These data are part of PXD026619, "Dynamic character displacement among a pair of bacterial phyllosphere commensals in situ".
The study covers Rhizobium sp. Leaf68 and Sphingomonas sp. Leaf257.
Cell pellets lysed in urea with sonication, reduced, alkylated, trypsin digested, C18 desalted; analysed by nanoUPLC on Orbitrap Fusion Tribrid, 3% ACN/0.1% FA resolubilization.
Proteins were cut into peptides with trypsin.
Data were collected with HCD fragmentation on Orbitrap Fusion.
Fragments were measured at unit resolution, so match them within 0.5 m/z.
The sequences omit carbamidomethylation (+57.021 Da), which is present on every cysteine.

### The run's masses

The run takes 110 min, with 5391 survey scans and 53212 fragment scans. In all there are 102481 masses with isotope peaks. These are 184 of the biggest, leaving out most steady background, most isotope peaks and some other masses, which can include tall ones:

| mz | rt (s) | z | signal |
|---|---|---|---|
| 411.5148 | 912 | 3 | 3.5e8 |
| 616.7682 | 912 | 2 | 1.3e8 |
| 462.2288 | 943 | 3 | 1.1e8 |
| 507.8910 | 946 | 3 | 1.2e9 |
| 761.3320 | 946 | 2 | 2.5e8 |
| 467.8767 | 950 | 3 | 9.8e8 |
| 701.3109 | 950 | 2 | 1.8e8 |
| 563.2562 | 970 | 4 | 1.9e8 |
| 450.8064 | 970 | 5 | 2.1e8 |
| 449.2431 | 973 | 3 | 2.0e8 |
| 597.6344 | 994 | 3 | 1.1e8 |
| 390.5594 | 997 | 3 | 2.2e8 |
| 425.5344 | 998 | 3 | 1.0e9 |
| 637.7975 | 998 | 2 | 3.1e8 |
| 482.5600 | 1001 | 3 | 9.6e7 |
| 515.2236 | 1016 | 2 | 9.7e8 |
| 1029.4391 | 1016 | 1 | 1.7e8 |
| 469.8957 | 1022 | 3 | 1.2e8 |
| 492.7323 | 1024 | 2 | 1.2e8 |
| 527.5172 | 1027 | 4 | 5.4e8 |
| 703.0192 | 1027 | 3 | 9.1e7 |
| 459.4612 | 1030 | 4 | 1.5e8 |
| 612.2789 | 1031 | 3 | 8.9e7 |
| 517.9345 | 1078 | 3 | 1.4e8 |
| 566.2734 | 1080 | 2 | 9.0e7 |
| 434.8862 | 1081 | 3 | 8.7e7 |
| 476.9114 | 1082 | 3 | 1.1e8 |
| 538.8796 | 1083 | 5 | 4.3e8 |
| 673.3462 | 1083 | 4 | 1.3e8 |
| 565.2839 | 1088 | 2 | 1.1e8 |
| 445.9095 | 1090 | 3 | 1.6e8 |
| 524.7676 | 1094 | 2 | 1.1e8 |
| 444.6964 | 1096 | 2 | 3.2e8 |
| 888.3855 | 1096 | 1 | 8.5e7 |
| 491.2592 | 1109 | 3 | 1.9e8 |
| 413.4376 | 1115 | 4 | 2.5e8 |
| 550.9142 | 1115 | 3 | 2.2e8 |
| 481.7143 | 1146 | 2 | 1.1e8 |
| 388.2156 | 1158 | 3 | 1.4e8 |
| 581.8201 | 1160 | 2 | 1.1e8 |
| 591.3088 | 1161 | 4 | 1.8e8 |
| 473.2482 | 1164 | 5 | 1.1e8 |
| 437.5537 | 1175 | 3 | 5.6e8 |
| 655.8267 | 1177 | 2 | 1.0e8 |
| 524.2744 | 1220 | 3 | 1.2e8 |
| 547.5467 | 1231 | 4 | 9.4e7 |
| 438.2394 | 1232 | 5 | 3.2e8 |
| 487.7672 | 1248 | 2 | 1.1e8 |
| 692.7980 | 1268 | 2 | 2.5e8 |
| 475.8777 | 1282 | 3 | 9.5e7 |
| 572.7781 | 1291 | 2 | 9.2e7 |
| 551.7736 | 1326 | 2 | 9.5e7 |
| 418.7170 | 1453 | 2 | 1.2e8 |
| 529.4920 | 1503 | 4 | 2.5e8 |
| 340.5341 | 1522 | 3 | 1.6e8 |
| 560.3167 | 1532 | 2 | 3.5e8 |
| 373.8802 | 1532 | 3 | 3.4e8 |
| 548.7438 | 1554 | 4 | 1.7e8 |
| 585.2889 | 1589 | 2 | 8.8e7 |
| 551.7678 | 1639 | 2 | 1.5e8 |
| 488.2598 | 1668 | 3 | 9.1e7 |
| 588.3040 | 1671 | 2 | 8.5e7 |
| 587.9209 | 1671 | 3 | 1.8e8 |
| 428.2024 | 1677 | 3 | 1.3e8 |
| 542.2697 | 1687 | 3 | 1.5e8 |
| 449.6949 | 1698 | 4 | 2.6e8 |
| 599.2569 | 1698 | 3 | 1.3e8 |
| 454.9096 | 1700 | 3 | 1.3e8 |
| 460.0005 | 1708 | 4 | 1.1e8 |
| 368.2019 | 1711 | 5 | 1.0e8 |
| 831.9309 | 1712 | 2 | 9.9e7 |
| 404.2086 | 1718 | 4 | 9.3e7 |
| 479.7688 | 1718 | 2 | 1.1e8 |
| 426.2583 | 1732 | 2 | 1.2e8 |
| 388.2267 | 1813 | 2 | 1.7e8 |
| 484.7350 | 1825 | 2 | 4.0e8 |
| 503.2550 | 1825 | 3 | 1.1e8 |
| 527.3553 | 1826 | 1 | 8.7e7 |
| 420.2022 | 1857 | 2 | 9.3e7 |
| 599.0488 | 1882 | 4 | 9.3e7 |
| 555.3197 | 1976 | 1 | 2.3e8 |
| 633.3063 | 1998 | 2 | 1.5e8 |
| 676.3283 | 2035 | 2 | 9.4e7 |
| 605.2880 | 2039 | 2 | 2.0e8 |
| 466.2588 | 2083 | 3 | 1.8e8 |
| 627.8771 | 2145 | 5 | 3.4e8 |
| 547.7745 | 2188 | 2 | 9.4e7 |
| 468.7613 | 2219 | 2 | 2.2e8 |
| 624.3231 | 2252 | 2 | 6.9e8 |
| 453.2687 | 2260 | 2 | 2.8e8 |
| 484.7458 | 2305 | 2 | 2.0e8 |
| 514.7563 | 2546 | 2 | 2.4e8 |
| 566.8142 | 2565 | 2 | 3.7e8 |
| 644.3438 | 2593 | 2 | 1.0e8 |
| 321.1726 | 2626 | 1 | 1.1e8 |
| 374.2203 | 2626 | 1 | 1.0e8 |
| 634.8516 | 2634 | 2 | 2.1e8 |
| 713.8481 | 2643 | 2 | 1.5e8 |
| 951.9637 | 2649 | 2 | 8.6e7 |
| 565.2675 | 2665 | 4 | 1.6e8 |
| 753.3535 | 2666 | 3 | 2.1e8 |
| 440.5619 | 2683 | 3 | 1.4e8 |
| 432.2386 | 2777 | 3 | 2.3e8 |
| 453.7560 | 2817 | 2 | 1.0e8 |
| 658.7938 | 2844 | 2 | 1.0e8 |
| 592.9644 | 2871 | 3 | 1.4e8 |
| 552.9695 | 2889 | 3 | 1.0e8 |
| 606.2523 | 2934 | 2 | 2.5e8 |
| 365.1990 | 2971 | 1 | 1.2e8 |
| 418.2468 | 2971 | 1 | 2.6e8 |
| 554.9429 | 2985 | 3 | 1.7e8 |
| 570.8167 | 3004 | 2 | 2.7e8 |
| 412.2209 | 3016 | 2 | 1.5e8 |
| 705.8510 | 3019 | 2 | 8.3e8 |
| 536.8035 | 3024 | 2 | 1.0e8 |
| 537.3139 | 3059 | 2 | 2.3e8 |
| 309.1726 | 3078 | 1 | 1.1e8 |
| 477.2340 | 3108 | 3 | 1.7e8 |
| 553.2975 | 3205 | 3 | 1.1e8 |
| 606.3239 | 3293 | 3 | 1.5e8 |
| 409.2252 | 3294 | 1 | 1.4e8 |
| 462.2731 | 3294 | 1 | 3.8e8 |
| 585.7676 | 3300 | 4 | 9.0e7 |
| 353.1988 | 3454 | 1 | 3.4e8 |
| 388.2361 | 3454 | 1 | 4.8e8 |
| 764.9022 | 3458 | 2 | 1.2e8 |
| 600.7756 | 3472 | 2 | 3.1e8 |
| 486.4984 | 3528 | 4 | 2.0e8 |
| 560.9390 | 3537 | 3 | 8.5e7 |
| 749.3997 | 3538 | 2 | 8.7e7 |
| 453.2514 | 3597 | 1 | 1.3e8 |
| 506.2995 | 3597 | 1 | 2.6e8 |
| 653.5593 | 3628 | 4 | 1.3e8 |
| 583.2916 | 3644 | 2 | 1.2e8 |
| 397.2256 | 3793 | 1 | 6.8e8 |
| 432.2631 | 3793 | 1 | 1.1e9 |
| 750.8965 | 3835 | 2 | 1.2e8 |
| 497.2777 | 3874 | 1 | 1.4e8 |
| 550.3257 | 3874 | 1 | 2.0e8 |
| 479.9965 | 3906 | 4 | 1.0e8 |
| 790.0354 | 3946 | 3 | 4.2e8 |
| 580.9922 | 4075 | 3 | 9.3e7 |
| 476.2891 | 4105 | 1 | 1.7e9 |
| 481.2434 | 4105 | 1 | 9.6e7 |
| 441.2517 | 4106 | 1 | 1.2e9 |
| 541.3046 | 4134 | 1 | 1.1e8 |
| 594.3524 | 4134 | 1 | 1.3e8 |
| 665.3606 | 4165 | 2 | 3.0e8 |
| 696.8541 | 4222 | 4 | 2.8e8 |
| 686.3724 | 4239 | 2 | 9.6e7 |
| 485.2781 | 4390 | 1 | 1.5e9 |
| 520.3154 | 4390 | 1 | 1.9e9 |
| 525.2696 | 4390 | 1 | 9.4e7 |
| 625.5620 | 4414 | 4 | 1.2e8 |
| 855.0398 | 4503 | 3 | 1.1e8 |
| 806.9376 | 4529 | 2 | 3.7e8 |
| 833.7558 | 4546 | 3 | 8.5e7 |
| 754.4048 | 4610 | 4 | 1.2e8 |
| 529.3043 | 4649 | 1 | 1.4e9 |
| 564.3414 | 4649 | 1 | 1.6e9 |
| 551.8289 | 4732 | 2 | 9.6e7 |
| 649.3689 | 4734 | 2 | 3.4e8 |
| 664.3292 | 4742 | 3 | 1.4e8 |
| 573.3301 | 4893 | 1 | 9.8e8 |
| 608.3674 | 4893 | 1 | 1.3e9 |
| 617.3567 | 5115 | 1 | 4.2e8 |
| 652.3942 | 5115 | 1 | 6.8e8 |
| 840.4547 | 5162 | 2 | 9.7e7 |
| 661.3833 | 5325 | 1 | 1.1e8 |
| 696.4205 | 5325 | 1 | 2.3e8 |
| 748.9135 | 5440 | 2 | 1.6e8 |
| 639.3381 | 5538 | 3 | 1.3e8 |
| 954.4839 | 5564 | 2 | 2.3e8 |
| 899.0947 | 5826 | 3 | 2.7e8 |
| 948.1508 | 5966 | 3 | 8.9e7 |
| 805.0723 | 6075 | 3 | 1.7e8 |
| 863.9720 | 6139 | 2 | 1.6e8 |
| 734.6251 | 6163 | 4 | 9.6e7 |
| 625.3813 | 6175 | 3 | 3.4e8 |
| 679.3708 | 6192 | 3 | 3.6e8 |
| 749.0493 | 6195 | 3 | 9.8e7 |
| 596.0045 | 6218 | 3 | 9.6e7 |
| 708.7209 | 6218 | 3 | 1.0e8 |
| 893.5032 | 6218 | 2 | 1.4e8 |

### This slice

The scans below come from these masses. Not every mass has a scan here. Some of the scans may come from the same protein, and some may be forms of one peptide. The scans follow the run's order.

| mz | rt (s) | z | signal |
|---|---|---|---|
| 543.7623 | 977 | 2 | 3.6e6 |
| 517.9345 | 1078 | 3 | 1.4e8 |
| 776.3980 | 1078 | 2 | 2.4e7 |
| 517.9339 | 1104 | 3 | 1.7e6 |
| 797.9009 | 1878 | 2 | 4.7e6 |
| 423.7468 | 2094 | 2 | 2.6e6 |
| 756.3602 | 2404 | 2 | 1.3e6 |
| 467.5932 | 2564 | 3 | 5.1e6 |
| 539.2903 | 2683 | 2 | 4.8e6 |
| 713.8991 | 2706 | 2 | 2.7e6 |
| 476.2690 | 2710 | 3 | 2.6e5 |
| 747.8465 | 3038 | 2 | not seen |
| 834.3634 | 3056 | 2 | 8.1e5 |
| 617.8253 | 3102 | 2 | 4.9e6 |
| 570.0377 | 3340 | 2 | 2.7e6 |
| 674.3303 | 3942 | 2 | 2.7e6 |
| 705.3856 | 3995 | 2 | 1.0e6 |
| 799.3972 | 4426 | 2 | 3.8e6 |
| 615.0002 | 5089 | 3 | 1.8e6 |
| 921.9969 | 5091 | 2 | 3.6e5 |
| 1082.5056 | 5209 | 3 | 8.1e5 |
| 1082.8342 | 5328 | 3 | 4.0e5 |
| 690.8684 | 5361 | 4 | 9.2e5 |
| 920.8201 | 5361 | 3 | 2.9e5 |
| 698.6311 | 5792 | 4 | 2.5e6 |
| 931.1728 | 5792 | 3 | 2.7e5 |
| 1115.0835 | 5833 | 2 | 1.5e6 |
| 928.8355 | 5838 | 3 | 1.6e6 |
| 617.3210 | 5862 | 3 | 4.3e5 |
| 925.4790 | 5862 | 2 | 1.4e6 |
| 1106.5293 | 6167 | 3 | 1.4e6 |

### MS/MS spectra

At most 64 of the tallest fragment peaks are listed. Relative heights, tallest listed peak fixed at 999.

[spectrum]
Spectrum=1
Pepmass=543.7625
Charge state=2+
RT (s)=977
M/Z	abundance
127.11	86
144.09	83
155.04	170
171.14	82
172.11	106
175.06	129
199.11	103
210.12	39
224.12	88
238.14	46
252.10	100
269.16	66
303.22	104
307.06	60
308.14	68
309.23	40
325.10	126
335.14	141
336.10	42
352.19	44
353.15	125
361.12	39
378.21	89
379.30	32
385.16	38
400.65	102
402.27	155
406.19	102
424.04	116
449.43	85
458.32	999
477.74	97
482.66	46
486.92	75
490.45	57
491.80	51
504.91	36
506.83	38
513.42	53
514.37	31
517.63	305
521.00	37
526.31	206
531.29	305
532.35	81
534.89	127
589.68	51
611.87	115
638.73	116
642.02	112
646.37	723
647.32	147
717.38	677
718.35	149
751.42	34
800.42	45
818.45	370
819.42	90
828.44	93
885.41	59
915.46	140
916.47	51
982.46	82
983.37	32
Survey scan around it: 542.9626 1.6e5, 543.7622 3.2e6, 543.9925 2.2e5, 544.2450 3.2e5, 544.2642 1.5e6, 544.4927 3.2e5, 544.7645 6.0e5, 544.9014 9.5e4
Peptide: NGPTADEVQR [very high]
Source protein: Insulinase family protein (HKX05_12700, A0A7Y7QYA1, Sphingomonas sanguinis)
Fragment matches:
- 144.09: a2
- 155.04: b2-NH3
- 172.11: b2
- 175.06: y1
- 252.10: b3-NH3
- 269.16: b3
- 303.22: y2
- 352.19: b4-H2O
- 353.15: b4-NH3
- 385.16: y3-NH3
- 402.27: y3
- 449.43: y8-H2O 2+
- 458.32: y8 2+
- 486.92: y9 2+
- 513.42: y4-H2O
- 531.29: y4
- 532.35: y4 13C
- 534.89: precursor-H2O 2+
- 646.37: y5
- 647.32: y5 13C
- 717.38: y6
- 718.35: y6 13C
- 800.42: y7-H2O
- 818.45: y7
- 819.42: y7 13C
- 915.46: y8
- 916.47: y8 13C

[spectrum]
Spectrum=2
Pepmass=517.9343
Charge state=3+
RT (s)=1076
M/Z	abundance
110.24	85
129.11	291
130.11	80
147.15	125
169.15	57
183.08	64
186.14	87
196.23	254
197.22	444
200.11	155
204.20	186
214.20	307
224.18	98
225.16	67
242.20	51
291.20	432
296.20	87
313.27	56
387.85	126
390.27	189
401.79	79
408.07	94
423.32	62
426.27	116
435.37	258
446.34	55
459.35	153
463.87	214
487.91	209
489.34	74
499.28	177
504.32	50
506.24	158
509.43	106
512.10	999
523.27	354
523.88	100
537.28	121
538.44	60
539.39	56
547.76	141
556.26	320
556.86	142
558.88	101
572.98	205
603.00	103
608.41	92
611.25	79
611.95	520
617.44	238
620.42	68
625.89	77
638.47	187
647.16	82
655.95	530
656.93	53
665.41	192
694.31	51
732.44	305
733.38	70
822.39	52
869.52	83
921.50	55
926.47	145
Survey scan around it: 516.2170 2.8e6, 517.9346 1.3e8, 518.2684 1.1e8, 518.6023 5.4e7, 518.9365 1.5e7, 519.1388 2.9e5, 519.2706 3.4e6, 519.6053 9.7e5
Peptide: QIAQNAGHDGAVVSGK [very high]
Source protein: Chaperonin GroEL (groL, A0ABU5LUD5, Sphingomonas sanguinis)
Fragment matches:
- 110.24: immonium H
- 129.11: y1-H2O
- 147.15: y1
- 186.14: y2-H2O
- 204.20: y2
- 214.20: a2
- 224.18: b2-H2O
- 242.20: b2
- 291.20: y3
- 296.20: b3-NH3
- 313.27: b3
- 390.27: y4
- 401.79: b8-H2O 2+
- 423.32: b4-H2O
- 426.27: y9-H2O 2+
- 435.37: y9 2+
- 459.35: b9-H2O 2+
- 463.87: y10 2+
- 487.91: b10-H2O 2+
- 489.34: y5
- 499.28: y11 2+
- 512.10: precursor-H2O 3+
- 523.27: b11-H2O 2+
- 537.28: b5-H2O
- 556.26: y12 2+
- 572.98: b12-H2O 2+
- 608.41: b6-H2O
- 617.44: y7
- 620.42: y13 2+
- 655.95: y14 2+
- 665.41: b7-H2O
- 732.44: y8
- 733.38: y8 13C
- 869.52: y9
- 926.47: y10

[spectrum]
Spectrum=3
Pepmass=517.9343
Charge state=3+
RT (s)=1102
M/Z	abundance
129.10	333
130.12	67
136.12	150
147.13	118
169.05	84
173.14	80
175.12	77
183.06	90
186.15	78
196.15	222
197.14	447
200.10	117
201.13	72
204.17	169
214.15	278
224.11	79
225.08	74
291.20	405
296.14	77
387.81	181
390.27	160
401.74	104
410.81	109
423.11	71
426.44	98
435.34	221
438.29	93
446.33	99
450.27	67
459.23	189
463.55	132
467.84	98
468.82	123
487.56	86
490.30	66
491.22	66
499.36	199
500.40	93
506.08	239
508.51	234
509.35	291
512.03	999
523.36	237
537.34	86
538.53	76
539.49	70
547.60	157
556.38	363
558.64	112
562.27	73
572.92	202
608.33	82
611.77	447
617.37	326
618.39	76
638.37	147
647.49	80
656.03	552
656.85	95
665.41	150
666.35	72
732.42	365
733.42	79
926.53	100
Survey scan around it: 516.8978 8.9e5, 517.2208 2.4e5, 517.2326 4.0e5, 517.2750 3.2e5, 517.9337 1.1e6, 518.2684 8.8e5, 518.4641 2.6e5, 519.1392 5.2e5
The same precursor as scan 2 and at about the same time. Recurring here: that scan's y4, y7, y8, y9 2+, y10, y11 2+, y12 2+ and y14 2+.
Peptide: QIAQNAGHDGAVVSGK [very high]
Source protein: Chaperonin GroEL (groL, A0ABU5LUD5, Sphingomonas sanguinis)
Fragment matches:
- 129.10: y1-H2O
- 147.13: y1
- 186.15: y2-H2O
- 204.17: y2
- 214.15: a2
- 224.11: b2-H2O
- 291.20: y3
- 296.14: b3-NH3
- 390.27: y4
- 401.74: b8-H2O 2+
- 410.81: b8 2+
- 426.44: y9-H2O 2+
- 435.34: y9 2+
- 459.23: b9-H2O 2+
- 490.30: y11-H2O 2+
- 499.36: y11 2+
- 512.03: precursor-H2O 3+
- 523.36: b11-H2O 2+
- 537.34: b5-H2O
- 556.38: y12 2+
- 572.92: b12-H2O 2+
- 608.33: b6-H2O
- 617.37: y7
- 618.39: y7 13C
- 656.03: y14 2+
- 665.41: b7-H2O
- 732.42: y8
- 733.42: y8 13C
- 926.53: y10

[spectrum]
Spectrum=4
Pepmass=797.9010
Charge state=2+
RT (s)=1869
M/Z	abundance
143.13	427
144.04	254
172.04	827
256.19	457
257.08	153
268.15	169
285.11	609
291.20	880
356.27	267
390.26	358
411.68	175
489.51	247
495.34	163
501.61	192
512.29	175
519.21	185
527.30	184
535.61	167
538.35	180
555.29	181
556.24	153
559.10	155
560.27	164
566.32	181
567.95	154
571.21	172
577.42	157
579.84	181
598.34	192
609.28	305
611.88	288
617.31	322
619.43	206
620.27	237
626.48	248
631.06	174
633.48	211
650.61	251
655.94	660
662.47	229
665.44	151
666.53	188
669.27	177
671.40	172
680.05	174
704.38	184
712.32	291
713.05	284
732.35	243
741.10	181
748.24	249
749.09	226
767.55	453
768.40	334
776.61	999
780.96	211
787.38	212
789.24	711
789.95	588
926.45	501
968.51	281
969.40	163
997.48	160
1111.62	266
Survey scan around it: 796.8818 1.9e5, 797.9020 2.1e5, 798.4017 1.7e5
Compared with scan 2, this peptide measures about 43.01 Da heavier. Recurring here: that scan's y3, y4, y7, y8, y10, y13 2+ and y14 2+. Moved by the same mass: that scan's b2 to 285.11, b3 to 356.27.
Peptide: [Carbamyl]-QIAQNAGHDGAVVSGK [high]
Source protein: Chaperonin GroEL (groL, A0ABU5LUD5, Sphingomonas sanguinis)
Fragment matches:
- 172.04: b1
- 268.15: b2-NH3
- 285.11: b2
- 291.20: y3
- 356.27: b3
- 390.26: y4
- 560.27: y6
- 598.34: b5
- 617.31: y7
- 620.27: y13 2+
- 655.94: y14 2+
- 669.27: b6
- 712.32: y15 2+
- 732.35: y8
- 789.24: precursor-H2O 2+
- 926.45: y10
- 997.48: y11
- 1111.62: y12

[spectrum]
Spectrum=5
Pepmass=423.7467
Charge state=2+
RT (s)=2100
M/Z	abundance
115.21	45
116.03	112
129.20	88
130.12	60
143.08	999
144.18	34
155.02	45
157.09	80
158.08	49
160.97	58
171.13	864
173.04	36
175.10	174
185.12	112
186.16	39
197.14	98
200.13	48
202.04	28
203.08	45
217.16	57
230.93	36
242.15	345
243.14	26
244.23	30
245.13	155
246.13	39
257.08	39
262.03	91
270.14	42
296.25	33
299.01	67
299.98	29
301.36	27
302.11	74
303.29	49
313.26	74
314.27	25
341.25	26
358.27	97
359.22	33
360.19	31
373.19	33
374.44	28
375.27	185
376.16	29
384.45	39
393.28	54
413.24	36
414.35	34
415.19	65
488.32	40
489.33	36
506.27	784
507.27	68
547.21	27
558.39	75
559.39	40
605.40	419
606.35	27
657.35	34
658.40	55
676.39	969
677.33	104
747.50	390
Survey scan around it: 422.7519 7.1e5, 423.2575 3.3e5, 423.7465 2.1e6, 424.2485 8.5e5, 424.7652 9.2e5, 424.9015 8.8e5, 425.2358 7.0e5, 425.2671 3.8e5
Peptide: VAAVMISR [very high]
Source protein: Insulinase family protein (HKX05_12700, A0A7Y7QYA1, Sphingomonas sanguinis)
Fragment matches:
- 143.08: a2
- 157.09: y1-H2O
- 171.13: b2
- 175.10: y1
- 242.15: b3
- 245.13: y2-NH3
- 262.03: y2
- 313.26: a4
- 341.25: b4
- 358.27: y3-NH3
- 359.22: y3-NH3 13C
- 375.27: y3
- 376.16: y3 13C
- 488.32: y4-H2O
- 506.27: y4
- 507.27: y4 13C
- 605.40: y5
- 606.35: y5 13C
- 658.40: y6-H2O
- 676.39: y6
- 677.33: y6 13C
- 747.50: y7

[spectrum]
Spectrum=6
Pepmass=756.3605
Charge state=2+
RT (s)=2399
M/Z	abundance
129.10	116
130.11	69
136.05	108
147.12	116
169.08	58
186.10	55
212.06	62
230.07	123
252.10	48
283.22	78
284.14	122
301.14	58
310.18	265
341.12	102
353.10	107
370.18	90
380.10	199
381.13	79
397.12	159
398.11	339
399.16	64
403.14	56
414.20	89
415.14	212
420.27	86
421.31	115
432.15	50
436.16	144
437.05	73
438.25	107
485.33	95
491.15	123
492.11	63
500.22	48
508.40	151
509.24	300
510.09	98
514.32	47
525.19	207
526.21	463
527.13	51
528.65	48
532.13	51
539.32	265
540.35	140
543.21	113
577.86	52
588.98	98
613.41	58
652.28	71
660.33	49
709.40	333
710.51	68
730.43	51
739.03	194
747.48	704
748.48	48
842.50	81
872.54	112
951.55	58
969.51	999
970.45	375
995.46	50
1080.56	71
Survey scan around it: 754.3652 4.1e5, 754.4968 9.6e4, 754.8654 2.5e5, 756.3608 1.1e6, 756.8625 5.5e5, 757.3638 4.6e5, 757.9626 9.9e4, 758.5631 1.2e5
Peptide: QGDNQPYGLTQYK [very high]
Source protein: Insulinase family protein (HKX05_12700, A0A7Y7QYA1, Sphingomonas sanguinis)
Fragment matches:
- 129.10: y1-H2O
- 136.05: immonium Y
- 147.12: y1
- 169.08: b2-NH3
- 186.10: b2
- 283.22: b3-H2O
- 284.14: b3-NH3
- 301.14: b3
- 310.18: y2
- 397.12: b4-H2O
- 398.11: b4-NH3
- 399.16: b4-NH3 13C
- 415.14: b4
- 420.27: y3-H2O
- 421.31: y3-NH3
- 438.25: y3
- 485.33: y8 2+
- 525.19: b5-H2O
- 526.21: b5-NH3
- 527.13: b5-NH3 13C
- 539.32: y4
- 543.21: b5
- 652.28: y5
- 709.40: y6
- 710.51: y6 13C
- 747.48: precursor-H2O 2+
- 872.54: y7
- 951.55: y8-H2O
- 969.51: y8
- 970.45: y8 13C
- 1080.56: y9-NH3

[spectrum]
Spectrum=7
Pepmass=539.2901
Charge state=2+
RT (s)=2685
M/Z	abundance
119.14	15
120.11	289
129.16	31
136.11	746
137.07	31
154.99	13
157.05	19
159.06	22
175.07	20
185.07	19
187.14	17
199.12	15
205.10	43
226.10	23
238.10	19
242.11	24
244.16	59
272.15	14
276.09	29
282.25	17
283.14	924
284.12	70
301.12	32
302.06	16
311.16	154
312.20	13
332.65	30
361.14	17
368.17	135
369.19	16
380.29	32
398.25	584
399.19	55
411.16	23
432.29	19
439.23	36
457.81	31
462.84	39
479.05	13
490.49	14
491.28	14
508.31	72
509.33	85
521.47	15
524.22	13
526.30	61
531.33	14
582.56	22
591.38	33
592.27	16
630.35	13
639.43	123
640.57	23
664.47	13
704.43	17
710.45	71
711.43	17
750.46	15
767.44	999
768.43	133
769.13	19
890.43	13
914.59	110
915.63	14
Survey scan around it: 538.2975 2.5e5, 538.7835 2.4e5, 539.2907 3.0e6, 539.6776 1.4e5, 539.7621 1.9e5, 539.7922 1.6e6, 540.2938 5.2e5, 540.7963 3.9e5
Peptide: YFGAIQPGPK [very high]
Source protein: a variant or close relative of Insulinase family protein (HKX05_12700, A0A7Y7QYA1, Sphingomonas sanguinis)
Fragment matches:
- 120.11: immonium F
- 129.16: y1-H2O
- 226.10: y2-H2O
- 244.16: y2
- 283.14: a2
- 301.12: y3
- 311.16: b2
- 368.17: b3
- 369.19: b3 13C
- 380.29: y4-H2O
- 398.25: y4
- 399.19: y4 13C
- 411.16: a4
- 439.23: b4
- 457.81: y9 2+
- 508.31: y5-H2O
- 509.33: y5-NH3
- 526.30: y5
- 639.43: y6
- 640.57: y6 13C
- 710.45: y7
- 711.43: y7 13C
- 767.44: y8
- 768.43: y8 13C
- 914.59: y9
- 915.63: y9 13C

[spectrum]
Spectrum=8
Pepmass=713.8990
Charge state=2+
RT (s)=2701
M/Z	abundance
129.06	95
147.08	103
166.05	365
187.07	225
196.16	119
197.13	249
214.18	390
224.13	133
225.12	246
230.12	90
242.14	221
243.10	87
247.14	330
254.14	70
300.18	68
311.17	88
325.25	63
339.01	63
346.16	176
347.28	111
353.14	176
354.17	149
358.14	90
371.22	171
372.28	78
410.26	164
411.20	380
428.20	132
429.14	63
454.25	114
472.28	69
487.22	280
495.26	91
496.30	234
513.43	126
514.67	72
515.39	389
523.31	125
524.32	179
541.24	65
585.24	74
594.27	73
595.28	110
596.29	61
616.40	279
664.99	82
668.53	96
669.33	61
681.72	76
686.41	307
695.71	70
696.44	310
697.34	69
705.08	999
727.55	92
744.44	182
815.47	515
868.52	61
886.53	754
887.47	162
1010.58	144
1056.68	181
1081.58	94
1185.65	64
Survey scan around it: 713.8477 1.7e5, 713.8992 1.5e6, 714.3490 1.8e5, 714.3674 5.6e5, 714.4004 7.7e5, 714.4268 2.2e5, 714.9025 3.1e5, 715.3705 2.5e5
Peptide: QLEGIAAQTPATVK [very high]
Source protein: Insulinase family protein (HKX05_12700, A0A7Y7QYA1, Sphingomonas sanguinis)
Fragment matches:
- 129.06: y1-H2O
- 147.08: y1
- 214.18: a2
- 224.13: b2-H2O
- 225.12: b2-NH3
- 242.14: b2
- 347.28: y3
- 353.14: b3-H2O
- 371.22: b3
- 410.26: b4-H2O
- 411.20: b4-NH3
- 428.20: b4
- 513.43: a5
- 515.39: y5
- 523.31: b5-H2O
- 524.32: b5-NH3
- 541.24: b5
- 594.27: b6-H2O
- 595.28: b6-NH3
- 616.40: y6
- 705.08: precursor-H2O 2+
- 744.44: y7
- 815.47: y8
- 868.52: y9-H2O
- 886.53: y9
- 887.47: y9 13C
- 1056.68: y11
- 1185.65: y12

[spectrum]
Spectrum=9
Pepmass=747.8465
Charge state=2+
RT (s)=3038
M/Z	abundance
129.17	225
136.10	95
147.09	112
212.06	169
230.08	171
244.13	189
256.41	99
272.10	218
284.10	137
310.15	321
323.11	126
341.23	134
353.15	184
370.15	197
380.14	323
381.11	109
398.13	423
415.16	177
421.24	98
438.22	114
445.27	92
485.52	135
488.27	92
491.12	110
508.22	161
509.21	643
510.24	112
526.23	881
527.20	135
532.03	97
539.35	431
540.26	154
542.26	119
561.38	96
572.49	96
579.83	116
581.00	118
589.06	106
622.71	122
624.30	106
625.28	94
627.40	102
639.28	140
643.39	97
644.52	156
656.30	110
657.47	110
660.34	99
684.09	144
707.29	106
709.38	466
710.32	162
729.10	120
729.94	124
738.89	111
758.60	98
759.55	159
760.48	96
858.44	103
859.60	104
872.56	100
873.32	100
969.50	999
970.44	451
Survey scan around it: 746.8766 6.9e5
Against scan 6, the neutral mass is about 17.03 Da lighter. The peaks in common include that scan's y1, y2, y3, y4, y6, y7 and y8. Shifted by that mass: scan 6's b3 to 284.10, b4 to 398.13, b5 to 526.23.
Peptide: [Gln->pyro-Glu]-QGDNQPYGLTQYK [very high]
Source protein: Insulinase family protein (HKX05_12700, A0A7Y7QYA1, Sphingomonas sanguinis)
Fragment matches:
- 136.10: immonium Y
- 147.09: y1
- 284.10: b3
- 310.15: y2
- 370.15: a4
- 380.14: b4-H2O
- 398.13: b4
- 421.24: y3-NH3
- 438.22: y3
- 508.22: b5-H2O
- 509.21: b5-NH3
- 510.24: b5-NH3 13C
- 526.23: b5
- 527.20: b5 13C
- 539.35: y4
- 540.26: y4 13C
- 709.38: y6
- 710.32: y6 13C
- 738.89: precursor-H2O 2+
- 872.56: y7
- 969.50: y8
- 970.44: y8 13C

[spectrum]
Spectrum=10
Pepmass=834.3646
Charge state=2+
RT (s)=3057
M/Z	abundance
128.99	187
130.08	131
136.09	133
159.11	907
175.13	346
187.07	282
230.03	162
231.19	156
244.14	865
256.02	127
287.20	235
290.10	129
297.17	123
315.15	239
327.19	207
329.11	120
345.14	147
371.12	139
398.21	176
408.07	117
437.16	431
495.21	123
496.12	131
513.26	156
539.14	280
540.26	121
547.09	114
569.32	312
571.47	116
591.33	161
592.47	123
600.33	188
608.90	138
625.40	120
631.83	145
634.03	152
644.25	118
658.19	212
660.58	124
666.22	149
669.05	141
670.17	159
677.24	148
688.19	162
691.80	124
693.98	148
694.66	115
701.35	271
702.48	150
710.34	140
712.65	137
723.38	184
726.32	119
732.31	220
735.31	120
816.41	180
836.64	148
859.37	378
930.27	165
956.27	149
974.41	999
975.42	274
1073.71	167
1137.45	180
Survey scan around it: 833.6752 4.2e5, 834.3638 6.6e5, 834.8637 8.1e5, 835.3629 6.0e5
Peptide: SVGATDYN[Deamidated]GTTYFDR [very high]
Source protein: Insulinase family protein (HKX05_12700, A0A7Y7QYA1, Sphingomonas sanguinis)
Fragment matches:
- 136.09: immonium Y
- 159.11: a2
- 175.13: y1
- 187.07: b2
- 244.14: b3
- 287.20: a4
- 290.10: y2
- 297.17: b4-H2O
- 315.15: b4
- 398.21: b5-H2O
- 437.16: y3
- 513.26: b6-H2O
- 569.32: y9 2+
- 600.33: y4
- 677.24: y11 2+ or b7-NH3
- 701.35: y5
- 702.48: y5 13C
- 859.37: y7
- 974.41: y8
- 975.42: y8 13C
- 1137.45: y9

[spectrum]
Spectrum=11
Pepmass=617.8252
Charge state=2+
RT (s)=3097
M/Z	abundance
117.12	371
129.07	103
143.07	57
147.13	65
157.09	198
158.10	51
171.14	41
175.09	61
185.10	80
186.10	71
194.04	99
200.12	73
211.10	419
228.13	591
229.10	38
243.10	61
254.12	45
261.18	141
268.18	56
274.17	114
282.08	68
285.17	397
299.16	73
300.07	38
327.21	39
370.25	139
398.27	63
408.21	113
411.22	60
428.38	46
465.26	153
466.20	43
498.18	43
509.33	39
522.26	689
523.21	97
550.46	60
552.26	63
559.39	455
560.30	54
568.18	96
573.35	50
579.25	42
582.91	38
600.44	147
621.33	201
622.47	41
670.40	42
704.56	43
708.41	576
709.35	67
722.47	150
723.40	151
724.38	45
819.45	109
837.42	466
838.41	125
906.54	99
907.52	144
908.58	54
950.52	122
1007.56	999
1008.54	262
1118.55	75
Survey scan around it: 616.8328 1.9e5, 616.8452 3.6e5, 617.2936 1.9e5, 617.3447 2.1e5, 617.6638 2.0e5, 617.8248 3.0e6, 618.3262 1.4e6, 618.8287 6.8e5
Peptide: VQGLESVGGFGGK [very high]
Source protein: Insulinase family protein (HKX05_12700, A0A7Y7QYA1, Sphingomonas sanguinis)
Fragment matches:
- 129.07: y1-H2O
- 147.13: y1
- 200.12: a2
- 211.10: b2-NH3
- 228.13: b2
- 243.10: y3-H2O
- 261.18: y3
- 268.18: b3-NH3
- 285.17: b3
- 370.25: a4
- 398.27: b4
- 408.21: y4
- 465.26: y5
- 466.20: y5 13C
- 509.33: b5-H2O
- 522.26: y6
- 523.21: y6 13C
- 559.39: y12-H2O 2+
- 568.18: y12 2+
- 621.33: y7
- 622.47: y7 13C
- 708.41: y8
- 709.35: y8 13C
- 819.45: y9-H2O
- 837.42: y9
- 838.41: y9 13C
- 950.52: y10
- 1007.56: y11
- 1008.54: y11 13C
- 1118.55: y12-NH3

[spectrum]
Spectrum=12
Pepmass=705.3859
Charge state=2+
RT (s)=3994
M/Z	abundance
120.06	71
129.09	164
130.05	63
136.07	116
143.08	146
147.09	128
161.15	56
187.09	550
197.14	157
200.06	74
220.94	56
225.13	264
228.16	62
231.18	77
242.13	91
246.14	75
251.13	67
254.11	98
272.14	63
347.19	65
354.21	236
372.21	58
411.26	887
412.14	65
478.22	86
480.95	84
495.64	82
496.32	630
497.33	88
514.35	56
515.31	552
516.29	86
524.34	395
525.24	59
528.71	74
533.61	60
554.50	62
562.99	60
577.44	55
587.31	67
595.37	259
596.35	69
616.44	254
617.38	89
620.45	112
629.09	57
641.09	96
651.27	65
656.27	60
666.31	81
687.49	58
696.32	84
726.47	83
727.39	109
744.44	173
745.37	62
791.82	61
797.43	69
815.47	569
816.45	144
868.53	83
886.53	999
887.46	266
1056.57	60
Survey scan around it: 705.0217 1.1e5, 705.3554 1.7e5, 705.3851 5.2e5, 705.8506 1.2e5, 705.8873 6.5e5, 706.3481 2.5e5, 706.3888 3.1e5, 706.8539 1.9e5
Relative to scan 8, this peptide measures about 17.03 Da lighter. Shared peaks include scan 8's y1, y3, y5, y6, y7, y8, y9 and y11. Shifted by that mass: that scan's b2 to 225.13, b3 to 354.21, b4 to 411.26, b5 to 524.34.
Peptide: [Gln->pyro-Glu]-QLEGIAAQTPATVK [very high]
Source protein: Insulinase family protein (HKX05_12700, A0A7Y7QYA1, Sphingomonas sanguinis)
Fragment matches:
- 129.09: y1-H2O
- 147.09: y1
- 197.14: a2
- 225.13: b2
- 228.16: y2-H2O
- 246.14: y2
- 347.19: y3
- 354.21: b3
- 411.26: b4
- 412.14: b4 13C
- 496.32: a5
- 515.31: y5
- 516.29: y5 13C
- 524.34: b5
- 525.24: b5 13C
- 577.44: b6-H2O
- 595.37: b6
- 596.35: b6 13C
- 616.44: y6
- 617.38: y6 13C
- 641.09: y13-H2O 2+
- 666.31: b7
- 696.32: precursor-H2O 2+
- 726.47: y7-H2O
- 727.39: y7-NH3
- 744.44: y7
- 745.37: y7 13C
- 797.43: y8-H2O
- 815.47: y8
- 816.45: y8 13C
- 868.53: y9-H2O
- 886.53: y9
- 887.46: y9 13C
- 1056.57: y11

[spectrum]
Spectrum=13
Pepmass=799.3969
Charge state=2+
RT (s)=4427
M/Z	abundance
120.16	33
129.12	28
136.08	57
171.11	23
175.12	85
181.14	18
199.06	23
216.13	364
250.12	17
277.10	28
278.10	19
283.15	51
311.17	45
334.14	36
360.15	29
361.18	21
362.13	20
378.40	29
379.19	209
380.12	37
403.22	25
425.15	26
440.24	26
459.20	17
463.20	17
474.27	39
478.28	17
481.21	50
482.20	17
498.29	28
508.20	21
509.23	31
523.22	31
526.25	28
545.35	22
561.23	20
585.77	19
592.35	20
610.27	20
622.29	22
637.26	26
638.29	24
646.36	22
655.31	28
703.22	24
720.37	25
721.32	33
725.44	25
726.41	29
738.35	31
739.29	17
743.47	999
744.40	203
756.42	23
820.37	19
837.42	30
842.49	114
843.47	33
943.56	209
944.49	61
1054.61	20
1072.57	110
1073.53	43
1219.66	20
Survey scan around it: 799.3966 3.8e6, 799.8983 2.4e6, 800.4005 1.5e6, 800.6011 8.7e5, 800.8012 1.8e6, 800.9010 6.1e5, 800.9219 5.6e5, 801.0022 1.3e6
Peptide: TNYFETVPTAALDR [very high]
Source protein: Insulinase family protein (HKX05_12700, A0A7Y7QYA1, Sphingomonas sanguinis)
Fragment matches:
- 120.16: immonium F
- 136.08: immonium Y
- 175.12: y1
- 199.06: b2-NH3
- 216.13: b2
- 379.19: b3
- 380.12: b3 13C
- 403.22: y3
- 474.27: y4
- 498.29: a4
- 508.20: b4-H2O
- 509.23: b4-NH3
- 526.25: b4
- 545.35: y5
- 637.26: b5-H2O
- 646.36: y6
- 655.31: b5
- 725.44: y7-H2O
- 726.41: y7-NH3
- 738.35: b6-H2O
- 743.47: y7
- 744.40: y7 13C
- 756.42: b6
- 837.42: b7-H2O
- 842.49: y8
- 843.47: y8 13C
- 943.56: y9
- 944.49: y9 13C
- 1054.61: y10-H2O
- 1072.57: y10
- 1073.53: y10 13C

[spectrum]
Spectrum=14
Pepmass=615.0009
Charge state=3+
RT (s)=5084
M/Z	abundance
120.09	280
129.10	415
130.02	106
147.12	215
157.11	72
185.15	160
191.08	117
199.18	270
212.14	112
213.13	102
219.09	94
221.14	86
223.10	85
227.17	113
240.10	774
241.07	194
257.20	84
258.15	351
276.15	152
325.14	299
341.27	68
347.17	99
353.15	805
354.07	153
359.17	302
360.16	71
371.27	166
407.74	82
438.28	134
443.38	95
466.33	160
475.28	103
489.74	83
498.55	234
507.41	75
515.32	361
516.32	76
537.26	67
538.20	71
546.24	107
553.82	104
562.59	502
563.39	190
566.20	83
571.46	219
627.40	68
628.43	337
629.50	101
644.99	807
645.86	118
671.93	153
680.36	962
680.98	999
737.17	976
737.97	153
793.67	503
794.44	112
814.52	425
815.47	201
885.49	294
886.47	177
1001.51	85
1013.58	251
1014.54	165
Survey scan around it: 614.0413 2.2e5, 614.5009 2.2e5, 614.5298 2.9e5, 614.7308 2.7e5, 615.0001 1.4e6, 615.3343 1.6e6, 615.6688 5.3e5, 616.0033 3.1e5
Peptide: EQLIAFQQAWLRPDK [very high]
Source protein: a variant or close relative of Insulinase family protein (HKX05_12700, A0A7Y7QYA1, Sphingomonas sanguinis)
Fragment matches:
- 120.09: immonium F
- 129.10: y1-H2O
- 147.12: y1
- 240.10: b2-H2O
- 258.15: b2
- 341.27: y3-H2O
- 359.17: y3
- 360.16: y3 13C
- 371.27: b3
- 407.74: y6 2+
- 443.38: y7 2+
- 466.33: b4-H2O
- 507.41: y8 2+
- 515.32: y4
- 516.32: y4 13C
- 537.26: b5-H2O
- 538.20: b5-NH3
- 571.46: y9 2+
- 628.43: y5
- 629.50: y5 13C
- 644.99: y10 2+
- 680.36: y11 2+
- 737.17: y12 2+
- 793.67: y13 2+
- 814.52: y6
- 815.47: y6 13C
- 885.49: y7
- 886.47: y7 13C
- 1013.58: y8
- 1014.54: y8 13C

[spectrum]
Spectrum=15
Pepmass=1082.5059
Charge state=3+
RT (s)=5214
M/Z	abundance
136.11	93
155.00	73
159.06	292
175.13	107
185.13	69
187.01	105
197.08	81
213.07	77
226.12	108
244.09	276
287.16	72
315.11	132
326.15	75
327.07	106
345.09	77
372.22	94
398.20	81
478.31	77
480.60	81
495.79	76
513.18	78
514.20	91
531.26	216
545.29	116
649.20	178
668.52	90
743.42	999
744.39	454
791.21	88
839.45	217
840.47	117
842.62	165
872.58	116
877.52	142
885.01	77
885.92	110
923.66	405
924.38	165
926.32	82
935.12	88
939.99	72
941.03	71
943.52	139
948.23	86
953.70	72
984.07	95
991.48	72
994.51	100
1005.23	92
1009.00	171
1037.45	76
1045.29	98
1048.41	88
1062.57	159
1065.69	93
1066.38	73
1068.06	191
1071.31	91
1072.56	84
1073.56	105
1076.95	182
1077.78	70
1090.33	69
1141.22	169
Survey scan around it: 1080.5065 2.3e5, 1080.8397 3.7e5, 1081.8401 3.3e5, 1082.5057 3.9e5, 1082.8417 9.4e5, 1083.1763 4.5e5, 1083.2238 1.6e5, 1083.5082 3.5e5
Against scan 13, this peptide measures about 1647.72 Da heavier. Shared peaks include scan 13's y1, y5, y7, y8, y9 and y10.
Peptide: SVGATDYNGTTYFDRTNYFETVPTAALDR [high]
Source protein: Insulinase family protein (HKX05_12700, A0A7Y7QYA1, Sphingomonas sanguinis)
Fragment matches:
- 136.11: immonium Y
- 159.06: a2
- 175.13: y1
- 187.01: b2
- 226.12: b3-H2O
- 244.09: b3
- 287.16: a4
- 315.11: b4
- 372.22: y7 2+
- 398.20: b5-H2O
- 513.18: b6-H2O
- 531.26: b6
- 545.29: y5
- 743.42: y7
- 744.39: y7 13C
- 842.62: y8
- 877.52: y15 2+
- 923.66: b17-H2O 2+
- 935.12: y16 2+
- 943.52: y9
- 1072.56: y10
- 1090.33: y18 2+

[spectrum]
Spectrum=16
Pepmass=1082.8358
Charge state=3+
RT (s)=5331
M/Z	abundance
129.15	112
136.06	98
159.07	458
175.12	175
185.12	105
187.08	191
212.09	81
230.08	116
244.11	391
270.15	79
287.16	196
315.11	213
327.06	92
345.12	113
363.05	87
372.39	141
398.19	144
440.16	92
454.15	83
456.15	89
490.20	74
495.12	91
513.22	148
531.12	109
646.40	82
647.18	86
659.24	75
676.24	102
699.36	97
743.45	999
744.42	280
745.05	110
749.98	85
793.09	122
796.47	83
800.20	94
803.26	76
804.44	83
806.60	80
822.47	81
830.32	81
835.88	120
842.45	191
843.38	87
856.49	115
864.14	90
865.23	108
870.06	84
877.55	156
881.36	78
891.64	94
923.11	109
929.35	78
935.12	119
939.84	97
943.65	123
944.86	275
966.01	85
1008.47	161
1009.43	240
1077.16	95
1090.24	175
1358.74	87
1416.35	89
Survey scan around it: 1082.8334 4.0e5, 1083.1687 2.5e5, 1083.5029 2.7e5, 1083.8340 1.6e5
Against scan 15, the neutral mass is about 0.99 Da heavier. The peaks in common include that scan's y1, y7, y7 2+, y8, y9, y15 2+, y16 2+ and y18 2+.
Peptide: SVGATDYN[Deamidated]GTTYFDRTNYFETVPTAALDR [high] or SVGATDYNGTTYFDRTN[Deamidated]YFETVPTAALDR [very low]
Too few site-determining ions to place the modification firmly.
Source protein: Insulinase family protein (HKX05_12700, A0A7Y7QYA1, Sphingomonas sanguinis)
Fragment matches for the leading candidate:
- 136.06: immonium Y
- 159.07: a2
- 175.12: y1
- 187.08: b2
- 244.11: b3
- 287.16: a4
- 315.11: b4
- 372.39: y7 2+
- 398.19: b5-H2O
- 513.22: b6-H2O
- 531.12: b6
- 646.40: y6
- 676.24: b7-H2O
- 743.45: y7
- 744.42: y7 13C
- 842.45: y8
- 843.38: y8 13C
- 877.55: y15 2+
- 935.12: y16 2+
- 943.65: y9
- 1008.47: y17 2+
- 1077.16: precursor-H2O 3+
- 1090.24: y18 2+
- 1358.74: y23 2+
- 1416.35: y24 2+

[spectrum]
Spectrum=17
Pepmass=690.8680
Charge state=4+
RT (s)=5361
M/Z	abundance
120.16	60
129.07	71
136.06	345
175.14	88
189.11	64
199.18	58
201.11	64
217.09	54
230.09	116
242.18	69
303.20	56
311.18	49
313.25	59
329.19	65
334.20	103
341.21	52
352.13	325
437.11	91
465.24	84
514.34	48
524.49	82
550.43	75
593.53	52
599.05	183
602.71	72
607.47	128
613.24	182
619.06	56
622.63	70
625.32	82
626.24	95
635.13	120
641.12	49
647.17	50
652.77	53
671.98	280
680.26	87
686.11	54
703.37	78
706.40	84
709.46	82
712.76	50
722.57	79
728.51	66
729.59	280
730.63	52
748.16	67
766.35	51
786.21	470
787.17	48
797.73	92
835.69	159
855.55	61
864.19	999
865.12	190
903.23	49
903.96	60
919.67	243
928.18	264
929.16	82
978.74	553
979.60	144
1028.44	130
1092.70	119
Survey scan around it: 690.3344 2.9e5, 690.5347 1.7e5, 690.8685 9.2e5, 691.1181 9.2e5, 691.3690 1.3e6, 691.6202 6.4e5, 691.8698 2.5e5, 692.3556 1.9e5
Peptide: MGYLLGAVTQGVLDEQRGVVQNEKR [very high]
Source protein: Insulinase family protein (HKX05_12700, A0A7Y7QYA1, Sphingomonas sanguinis)
Fragment matches:
- 136.06: immonium Y
- 175.14: y1
- 189.11: b2
- 303.20: y2
- 334.20: b3-H2O
- 352.13: b3
- 437.11: y7 2+ or a4
- 465.24: b4
- 524.49: y13 3+
- 607.47: y10 2+
- 635.13: b6
- 671.98: y11 2+
- 706.40: b7
- 729.59: y12 2+
- 786.21: y13 2+
- 835.69: y14 2+
- 864.19: y15 2+
- 928.18: y16 2+
- 978.74: y17 2+
- 1028.44: y18 2+

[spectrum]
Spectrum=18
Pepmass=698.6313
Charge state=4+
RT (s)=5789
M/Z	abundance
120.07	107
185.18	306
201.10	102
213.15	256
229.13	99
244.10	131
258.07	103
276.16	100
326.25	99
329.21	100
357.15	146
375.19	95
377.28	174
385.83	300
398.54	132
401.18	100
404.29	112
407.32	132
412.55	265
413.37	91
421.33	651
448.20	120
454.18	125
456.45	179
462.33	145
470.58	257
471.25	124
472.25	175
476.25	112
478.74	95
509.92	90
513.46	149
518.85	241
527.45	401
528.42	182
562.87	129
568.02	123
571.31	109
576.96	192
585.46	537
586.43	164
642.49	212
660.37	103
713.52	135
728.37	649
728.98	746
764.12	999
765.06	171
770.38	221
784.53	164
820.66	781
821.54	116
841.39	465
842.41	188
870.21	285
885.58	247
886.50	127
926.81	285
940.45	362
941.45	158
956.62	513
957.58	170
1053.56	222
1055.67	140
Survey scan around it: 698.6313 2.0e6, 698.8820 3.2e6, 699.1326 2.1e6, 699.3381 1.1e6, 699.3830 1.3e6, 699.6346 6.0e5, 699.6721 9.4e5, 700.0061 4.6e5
Peptide: SHYGPNNAVLVLAGDIDVATAKPLVEK [very high]
Source protein: Insulinase family protein (HKX05_12700, A0A7Y7QYA1, Sphingomonas sanguinis)
Fragment matches:
- 276.16: y2
- 375.19: y3
- 385.83: b7 2+
- 421.33: b8 2+
- 527.45: b10 2+
- 576.96: b11 2+
- 585.46: y5
- 586.43: y5 13C
- 642.49: y12 2+
- 713.52: y6
- 728.37: y14 2+
- 764.12: y15 2+
- 770.38: b7
- 784.53: y7
- 820.66: y16 2+
- 841.39: b8
- 842.41: b8 13C
- 870.21: y17 2+
- 885.58: y8
- 886.50: y8 13C
- 926.81: y18 2+
- 940.45: b9
- 941.45: b9 13C
- 956.62: y9
- 957.58: y9 13C
- 1053.56: b10
- 1055.67: y10

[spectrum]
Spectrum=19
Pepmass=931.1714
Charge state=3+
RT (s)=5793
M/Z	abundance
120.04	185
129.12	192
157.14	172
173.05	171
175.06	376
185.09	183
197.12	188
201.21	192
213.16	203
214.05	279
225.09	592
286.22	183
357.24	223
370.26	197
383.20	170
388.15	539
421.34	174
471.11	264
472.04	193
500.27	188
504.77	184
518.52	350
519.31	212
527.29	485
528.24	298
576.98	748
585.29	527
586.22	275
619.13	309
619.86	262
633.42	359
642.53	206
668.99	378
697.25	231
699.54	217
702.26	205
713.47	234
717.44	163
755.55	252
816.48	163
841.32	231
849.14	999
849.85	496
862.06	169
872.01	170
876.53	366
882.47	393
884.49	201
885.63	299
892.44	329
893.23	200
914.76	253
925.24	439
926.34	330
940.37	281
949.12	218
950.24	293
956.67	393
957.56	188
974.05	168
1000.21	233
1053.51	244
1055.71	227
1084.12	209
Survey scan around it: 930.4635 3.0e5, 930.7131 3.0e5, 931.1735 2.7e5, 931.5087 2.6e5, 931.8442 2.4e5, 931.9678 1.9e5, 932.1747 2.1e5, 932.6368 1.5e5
The same neutral mass as scan 18, at another charge and at about the same time. Shared peaks include that scan's b10 2+, b11 2+, y5, y6, y8, y9, y10 and y12 2+.
Peptide: SHYGPNNAVLVLAGDIDVATAKPLVEK [very high]
Source protein: Insulinase family protein (HKX05_12700, A0A7Y7QYA1, Sphingomonas sanguinis)
Fragment matches:
- 129.12: y1-H2O
- 197.12: a2
- 225.09: b2
- 357.24: y3-H2O or y6 2+
- 388.15: b3
- 421.34: b8 2+
- 527.29: b10 2+
- 576.98: b11 2+
- 585.29: y5
- 633.42: b12 2+
- 642.53: y12 2+
- 668.99: b13 2+
- 697.25: b14 2+
- 713.47: y6
- 841.32: b8
- 882.47: b26 3+
- 885.63: y8
- 925.24: precursor-H2O 3+
- 940.37: b9
- 956.67: y9
- 957.56: y9 13C
- 1053.51: b10
- 1055.71: y10

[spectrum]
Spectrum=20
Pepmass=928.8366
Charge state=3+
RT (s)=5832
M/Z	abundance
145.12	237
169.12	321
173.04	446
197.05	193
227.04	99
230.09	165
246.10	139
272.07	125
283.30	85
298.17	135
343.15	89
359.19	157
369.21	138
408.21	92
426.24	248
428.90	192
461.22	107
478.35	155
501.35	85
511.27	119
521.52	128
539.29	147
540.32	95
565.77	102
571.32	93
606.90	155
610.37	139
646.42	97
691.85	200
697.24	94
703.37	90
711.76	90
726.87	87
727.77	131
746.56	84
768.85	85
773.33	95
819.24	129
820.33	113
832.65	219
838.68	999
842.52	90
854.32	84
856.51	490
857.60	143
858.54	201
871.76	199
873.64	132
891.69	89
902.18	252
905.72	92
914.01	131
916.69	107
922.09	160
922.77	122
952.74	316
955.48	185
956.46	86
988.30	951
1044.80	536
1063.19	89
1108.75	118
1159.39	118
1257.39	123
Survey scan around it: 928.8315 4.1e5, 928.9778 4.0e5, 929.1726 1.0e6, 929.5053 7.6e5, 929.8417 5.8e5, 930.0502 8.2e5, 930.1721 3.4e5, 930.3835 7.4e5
Peptide: TAVPVTQIATSFDAGIAADVPGKLGTQR [very high]
Source protein: a variant or close relative of Insulinase family protein (HKX05_12700, A0A7Y7QYA1, Sphingomonas sanguinis)
Fragment matches:
- 145.12: a2
- 173.04: b2
- 272.07: b3
- 369.21: b4
- 428.90: y8 2+
- 461.22: y4
- 478.35: y9 2+
- 571.32: y11 2+
- 606.90: y12 2+
- 691.85: y14 2+
- 697.24: b7
- 727.77: y15 2+
- 773.33: y23 3+
- 838.68: y25 3+
- 856.51: y8
- 857.60: y8 13C
- 871.76: y26 3+
- 902.18: y18 2+
- 952.74: y19 2+
- 955.48: y9
- 956.46: y9 13C
- 988.30: y20 2+
- 1044.80: y21 2+
- 1108.75: y22 2+
- 1159.39: y23 2+
- 1257.39: y25 2+

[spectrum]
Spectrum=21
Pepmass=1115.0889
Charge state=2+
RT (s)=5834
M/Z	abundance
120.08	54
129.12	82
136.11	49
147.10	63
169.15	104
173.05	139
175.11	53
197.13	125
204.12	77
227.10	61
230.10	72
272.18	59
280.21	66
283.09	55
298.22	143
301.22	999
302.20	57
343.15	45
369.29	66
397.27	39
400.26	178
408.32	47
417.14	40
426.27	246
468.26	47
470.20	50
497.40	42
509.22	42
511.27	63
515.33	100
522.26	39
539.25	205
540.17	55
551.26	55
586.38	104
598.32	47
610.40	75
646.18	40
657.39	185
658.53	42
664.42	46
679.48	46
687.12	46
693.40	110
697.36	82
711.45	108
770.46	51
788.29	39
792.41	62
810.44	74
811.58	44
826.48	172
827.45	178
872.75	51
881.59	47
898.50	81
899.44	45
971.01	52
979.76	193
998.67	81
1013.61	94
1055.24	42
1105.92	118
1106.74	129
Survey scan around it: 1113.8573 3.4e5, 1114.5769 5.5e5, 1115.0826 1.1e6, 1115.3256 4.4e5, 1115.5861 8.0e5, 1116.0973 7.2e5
Against scan 20, this peptide measures about 555.32 Da lighter. Shared peaks include scan 20's b2, b3, b4 and b7. Moved by the same mass, divided by the ion's charge: scan 20's y8 to 301.22 (y3 here), y9 to 400.26 (y4 here), y25 2+ to 979.76 (y20 2+ here).
Peptide: TAVPVTQIATSFDAGIAADVPGK [very high]
Source protein: a variant or close relative of Insulinase family protein (HKX05_12700, A0A7Y7QYA1, Sphingomonas sanguinis)
Fragment matches:
- 120.08: immonium F
- 129.12: y1-H2O
- 147.10: y1
- 173.05: b2
- 204.12: y2
- 272.18: b3
- 283.09: y3-H2O
- 301.22: y3
- 369.29: b4
- 400.26: y4
- 468.26: b5
- 515.33: y5
- 551.26: b6-H2O
- 586.38: y6
- 657.39: y7
- 658.53: y7 13C
- 679.48: b7-H2O
- 697.36: b7
- 770.46: y8
- 792.41: b8-H2O
- 827.45: y9
- 898.50: y10
- 899.44: y10 13C
- 979.76: y20 2+
- 1013.61: y11
- 1105.92: precursor-H2O 2+

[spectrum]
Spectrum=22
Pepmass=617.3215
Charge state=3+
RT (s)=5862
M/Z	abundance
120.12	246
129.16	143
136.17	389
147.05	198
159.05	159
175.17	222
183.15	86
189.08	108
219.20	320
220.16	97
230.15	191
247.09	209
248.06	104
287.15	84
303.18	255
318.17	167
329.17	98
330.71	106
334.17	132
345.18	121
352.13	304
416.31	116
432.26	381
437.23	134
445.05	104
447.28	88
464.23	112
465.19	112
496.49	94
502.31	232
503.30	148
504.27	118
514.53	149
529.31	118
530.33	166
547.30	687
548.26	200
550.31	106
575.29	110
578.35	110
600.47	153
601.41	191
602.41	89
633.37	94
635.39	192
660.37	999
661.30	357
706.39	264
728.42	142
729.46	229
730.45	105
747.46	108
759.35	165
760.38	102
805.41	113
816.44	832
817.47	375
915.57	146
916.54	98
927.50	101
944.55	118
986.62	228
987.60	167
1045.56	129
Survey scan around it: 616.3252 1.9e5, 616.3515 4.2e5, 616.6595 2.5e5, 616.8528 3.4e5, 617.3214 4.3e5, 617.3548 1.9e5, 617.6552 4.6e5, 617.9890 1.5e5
Against scan 17, this peptide measures about 910.50 Da lighter. Recurring here: that scan's b2, b3, b6, b7 and y1. Shifted by that mass, divided by the ion's charge: that scan's y13 2+ to 330.71 (y5 2+ here).
Peptide: MGYLLGAVTQGVLDEQR [very high]
Source protein: Insulinase family protein (HKX05_12700, A0A7Y7QYA1, Sphingomonas sanguinis)
Fragment matches:
- 136.17: immonium Y
- 175.17: y1
- 189.08: b2
- 303.18: y2
- 330.71: y5 2+
- 334.17: b3-H2O
- 352.13: b3
- 432.26: y3
- 437.23: a4
- 447.28: b4-H2O
- 529.31: y4-H2O
- 547.30: y4
- 548.26: y4 13C
- 550.31: a5
- 578.35: b5
- 635.39: b6
- 660.37: y5
- 661.30: y5 13C
- 706.39: b7
- 759.35: y6
- 760.38: y6 13C
- 805.41: b8
- 816.44: y7
- 817.47: y7 13C
- 927.50: y8-NH3
- 944.55: y8
- 1045.56: y9

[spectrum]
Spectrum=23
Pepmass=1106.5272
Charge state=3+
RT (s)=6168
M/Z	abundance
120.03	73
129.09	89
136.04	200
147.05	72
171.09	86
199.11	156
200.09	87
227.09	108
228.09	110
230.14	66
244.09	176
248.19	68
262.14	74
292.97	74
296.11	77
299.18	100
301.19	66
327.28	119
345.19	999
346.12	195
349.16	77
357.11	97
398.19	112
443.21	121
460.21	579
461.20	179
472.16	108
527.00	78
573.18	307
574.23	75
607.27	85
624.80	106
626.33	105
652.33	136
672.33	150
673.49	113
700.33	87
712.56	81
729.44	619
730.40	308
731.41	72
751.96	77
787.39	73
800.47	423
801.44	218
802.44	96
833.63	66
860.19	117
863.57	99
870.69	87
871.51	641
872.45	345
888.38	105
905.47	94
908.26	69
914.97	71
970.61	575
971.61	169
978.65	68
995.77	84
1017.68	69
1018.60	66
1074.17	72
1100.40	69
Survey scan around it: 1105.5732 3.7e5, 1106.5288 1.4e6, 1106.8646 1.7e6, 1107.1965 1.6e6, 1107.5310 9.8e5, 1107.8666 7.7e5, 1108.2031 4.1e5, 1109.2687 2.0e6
Peptide: LLDQDDTSFGFNASTDTYENLVAAGVIDPTK [high]
Source protein: Chaperonin GroEL (groL, A0ABU5LUD5, Sphingomonas sanguinis)
Fragment matches:
- 120.03: immonium F
- 129.09: y1-H2O
- 136.04: immonium Y
- 147.05: y1
- 199.11: a2
- 227.09: b2
- 230.14: y2-H2O
- 248.19: y2
- 327.28: y3-H2O
- 345.19: y3
- 443.21: y4-NH3
- 460.21: y4
- 461.20: y4 13C
- 573.18: y5
- 574.23: y5 13C
- 672.33: y6 or a6
- 700.33: b6
- 729.44: y7
- 730.40: y7 13C
- 800.47: y8
- 871.51: y9
- 872.45: y9 13C
- 888.38: b8
- 914.97: b17 2+
- 970.61: y10
- 971.61: y10 13C

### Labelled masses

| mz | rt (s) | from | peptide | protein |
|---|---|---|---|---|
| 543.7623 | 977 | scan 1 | NGPTADEVQR | Insulinase family protein (A0A7Y7QYA1) |
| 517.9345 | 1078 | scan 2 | QIAQNAGHDGAVVSGK | groL |
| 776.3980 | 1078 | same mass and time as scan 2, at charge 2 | QIAQNAGHDGAVVSGK | groL |
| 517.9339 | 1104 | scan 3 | QIAQNAGHDGAVVSGK | groL |
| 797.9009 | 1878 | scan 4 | [Carbamyl]-QIAQNAGHDGAVVSGK | groL |
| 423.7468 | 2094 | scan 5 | VAAVMISR | Insulinase family protein (A0A7Y7QYA1) |
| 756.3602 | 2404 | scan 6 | QGDNQPYGLTQYK | Insulinase family protein (A0A7Y7QYA1) |
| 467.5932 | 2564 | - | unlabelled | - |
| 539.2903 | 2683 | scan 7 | YFGAIQPGPK | a variant or close relative of Insulinase family protein (A0A7Y7QYA1) |
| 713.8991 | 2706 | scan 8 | QLEGIAAQTPATVK | Insulinase family protein (A0A7Y7QYA1) |
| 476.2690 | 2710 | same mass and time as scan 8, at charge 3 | QLEGIAAQTPATVK | Insulinase family protein (A0A7Y7QYA1) |
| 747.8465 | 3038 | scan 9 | [Gln->pyro-Glu]-QGDNQPYGLTQYK | Insulinase family protein (A0A7Y7QYA1) |
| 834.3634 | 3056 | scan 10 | SVGATDYN[Deamidated]GTTYFDR | Insulinase family protein (A0A7Y7QYA1) |
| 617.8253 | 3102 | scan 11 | VQGLESVGGFGGK | Insulinase family protein (A0A7Y7QYA1) |
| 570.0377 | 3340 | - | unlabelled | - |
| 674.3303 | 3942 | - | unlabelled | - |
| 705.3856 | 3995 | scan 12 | [Gln->pyro-Glu]-QLEGIAAQTPATVK | Insulinase family protein (A0A7Y7QYA1) |
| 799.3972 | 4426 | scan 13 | TNYFETVPTAALDR | Insulinase family protein (A0A7Y7QYA1) |
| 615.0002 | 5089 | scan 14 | EQLIAFQQAWLRPDK | a variant or close relative of Insulinase family protein (A0A7Y7QYA1) |
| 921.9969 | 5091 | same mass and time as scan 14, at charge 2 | EQLIAFQQAWLRPDK | a variant or close relative of Insulinase family protein (A0A7Y7QYA1) |
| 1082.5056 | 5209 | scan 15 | SVGATDYNGTTYFDRTNYFETVPTAALDR | Insulinase family protein (A0A7Y7QYA1) |
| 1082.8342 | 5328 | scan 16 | SVGATDYN[Deamidated]GTTYFDRTNYFETVPTAALDR (site uncertain) | Insulinase family protein (A0A7Y7QYA1) |
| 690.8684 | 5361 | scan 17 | MGYLLGAVTQGVLDEQRGVVQNEKR | Insulinase family protein (A0A7Y7QYA1) |
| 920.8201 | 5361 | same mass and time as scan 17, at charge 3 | MGYLLGAVTQGVLDEQRGVVQNEKR | Insulinase family protein (A0A7Y7QYA1) |
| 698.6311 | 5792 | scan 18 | SHYGPNNAVLVLAGDIDVATAKPLVEK | Insulinase family protein (A0A7Y7QYA1) |
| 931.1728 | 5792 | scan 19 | SHYGPNNAVLVLAGDIDVATAKPLVEK | Insulinase family protein (A0A7Y7QYA1) |
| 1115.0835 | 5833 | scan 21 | TAVPVTQIATSFDAGIAADVPGK | a variant or close relative of Insulinase family protein (A0A7Y7QYA1) |
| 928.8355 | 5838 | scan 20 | TAVPVTQIATSFDAGIAADVPGKLGTQR | a variant or close relative of Insulinase family protein (A0A7Y7QYA1) |
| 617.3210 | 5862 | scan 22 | MGYLLGAVTQGVLDEQR | Insulinase family protein (A0A7Y7QYA1) |
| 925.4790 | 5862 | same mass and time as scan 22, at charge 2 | MGYLLGAVTQGVLDEQR | Insulinase family protein (A0A7Y7QYA1) |
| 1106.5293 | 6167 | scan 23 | LLDQDDTSFGFNASTDTYENLVAAGVIDPTK | groL |

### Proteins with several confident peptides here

- Scans 1, 5, 6, 7, 8, 9, 10, 11, 12, 13, 14, 15, 16, 17, 18, 19, 20, 21 and 22: 15 peptides of Insulinase family protein (HKX05_12700, A0A7Y7QYA1, Sphingomonas sanguinis) or of its close relatives.
- Scans 2, 3, 4 and 23: 2 peptides of Chaperonin GroEL (groL, A0ABU5LUD5, Sphingomonas sanguinis). These scans cover residues 453-499 of its 546 residues.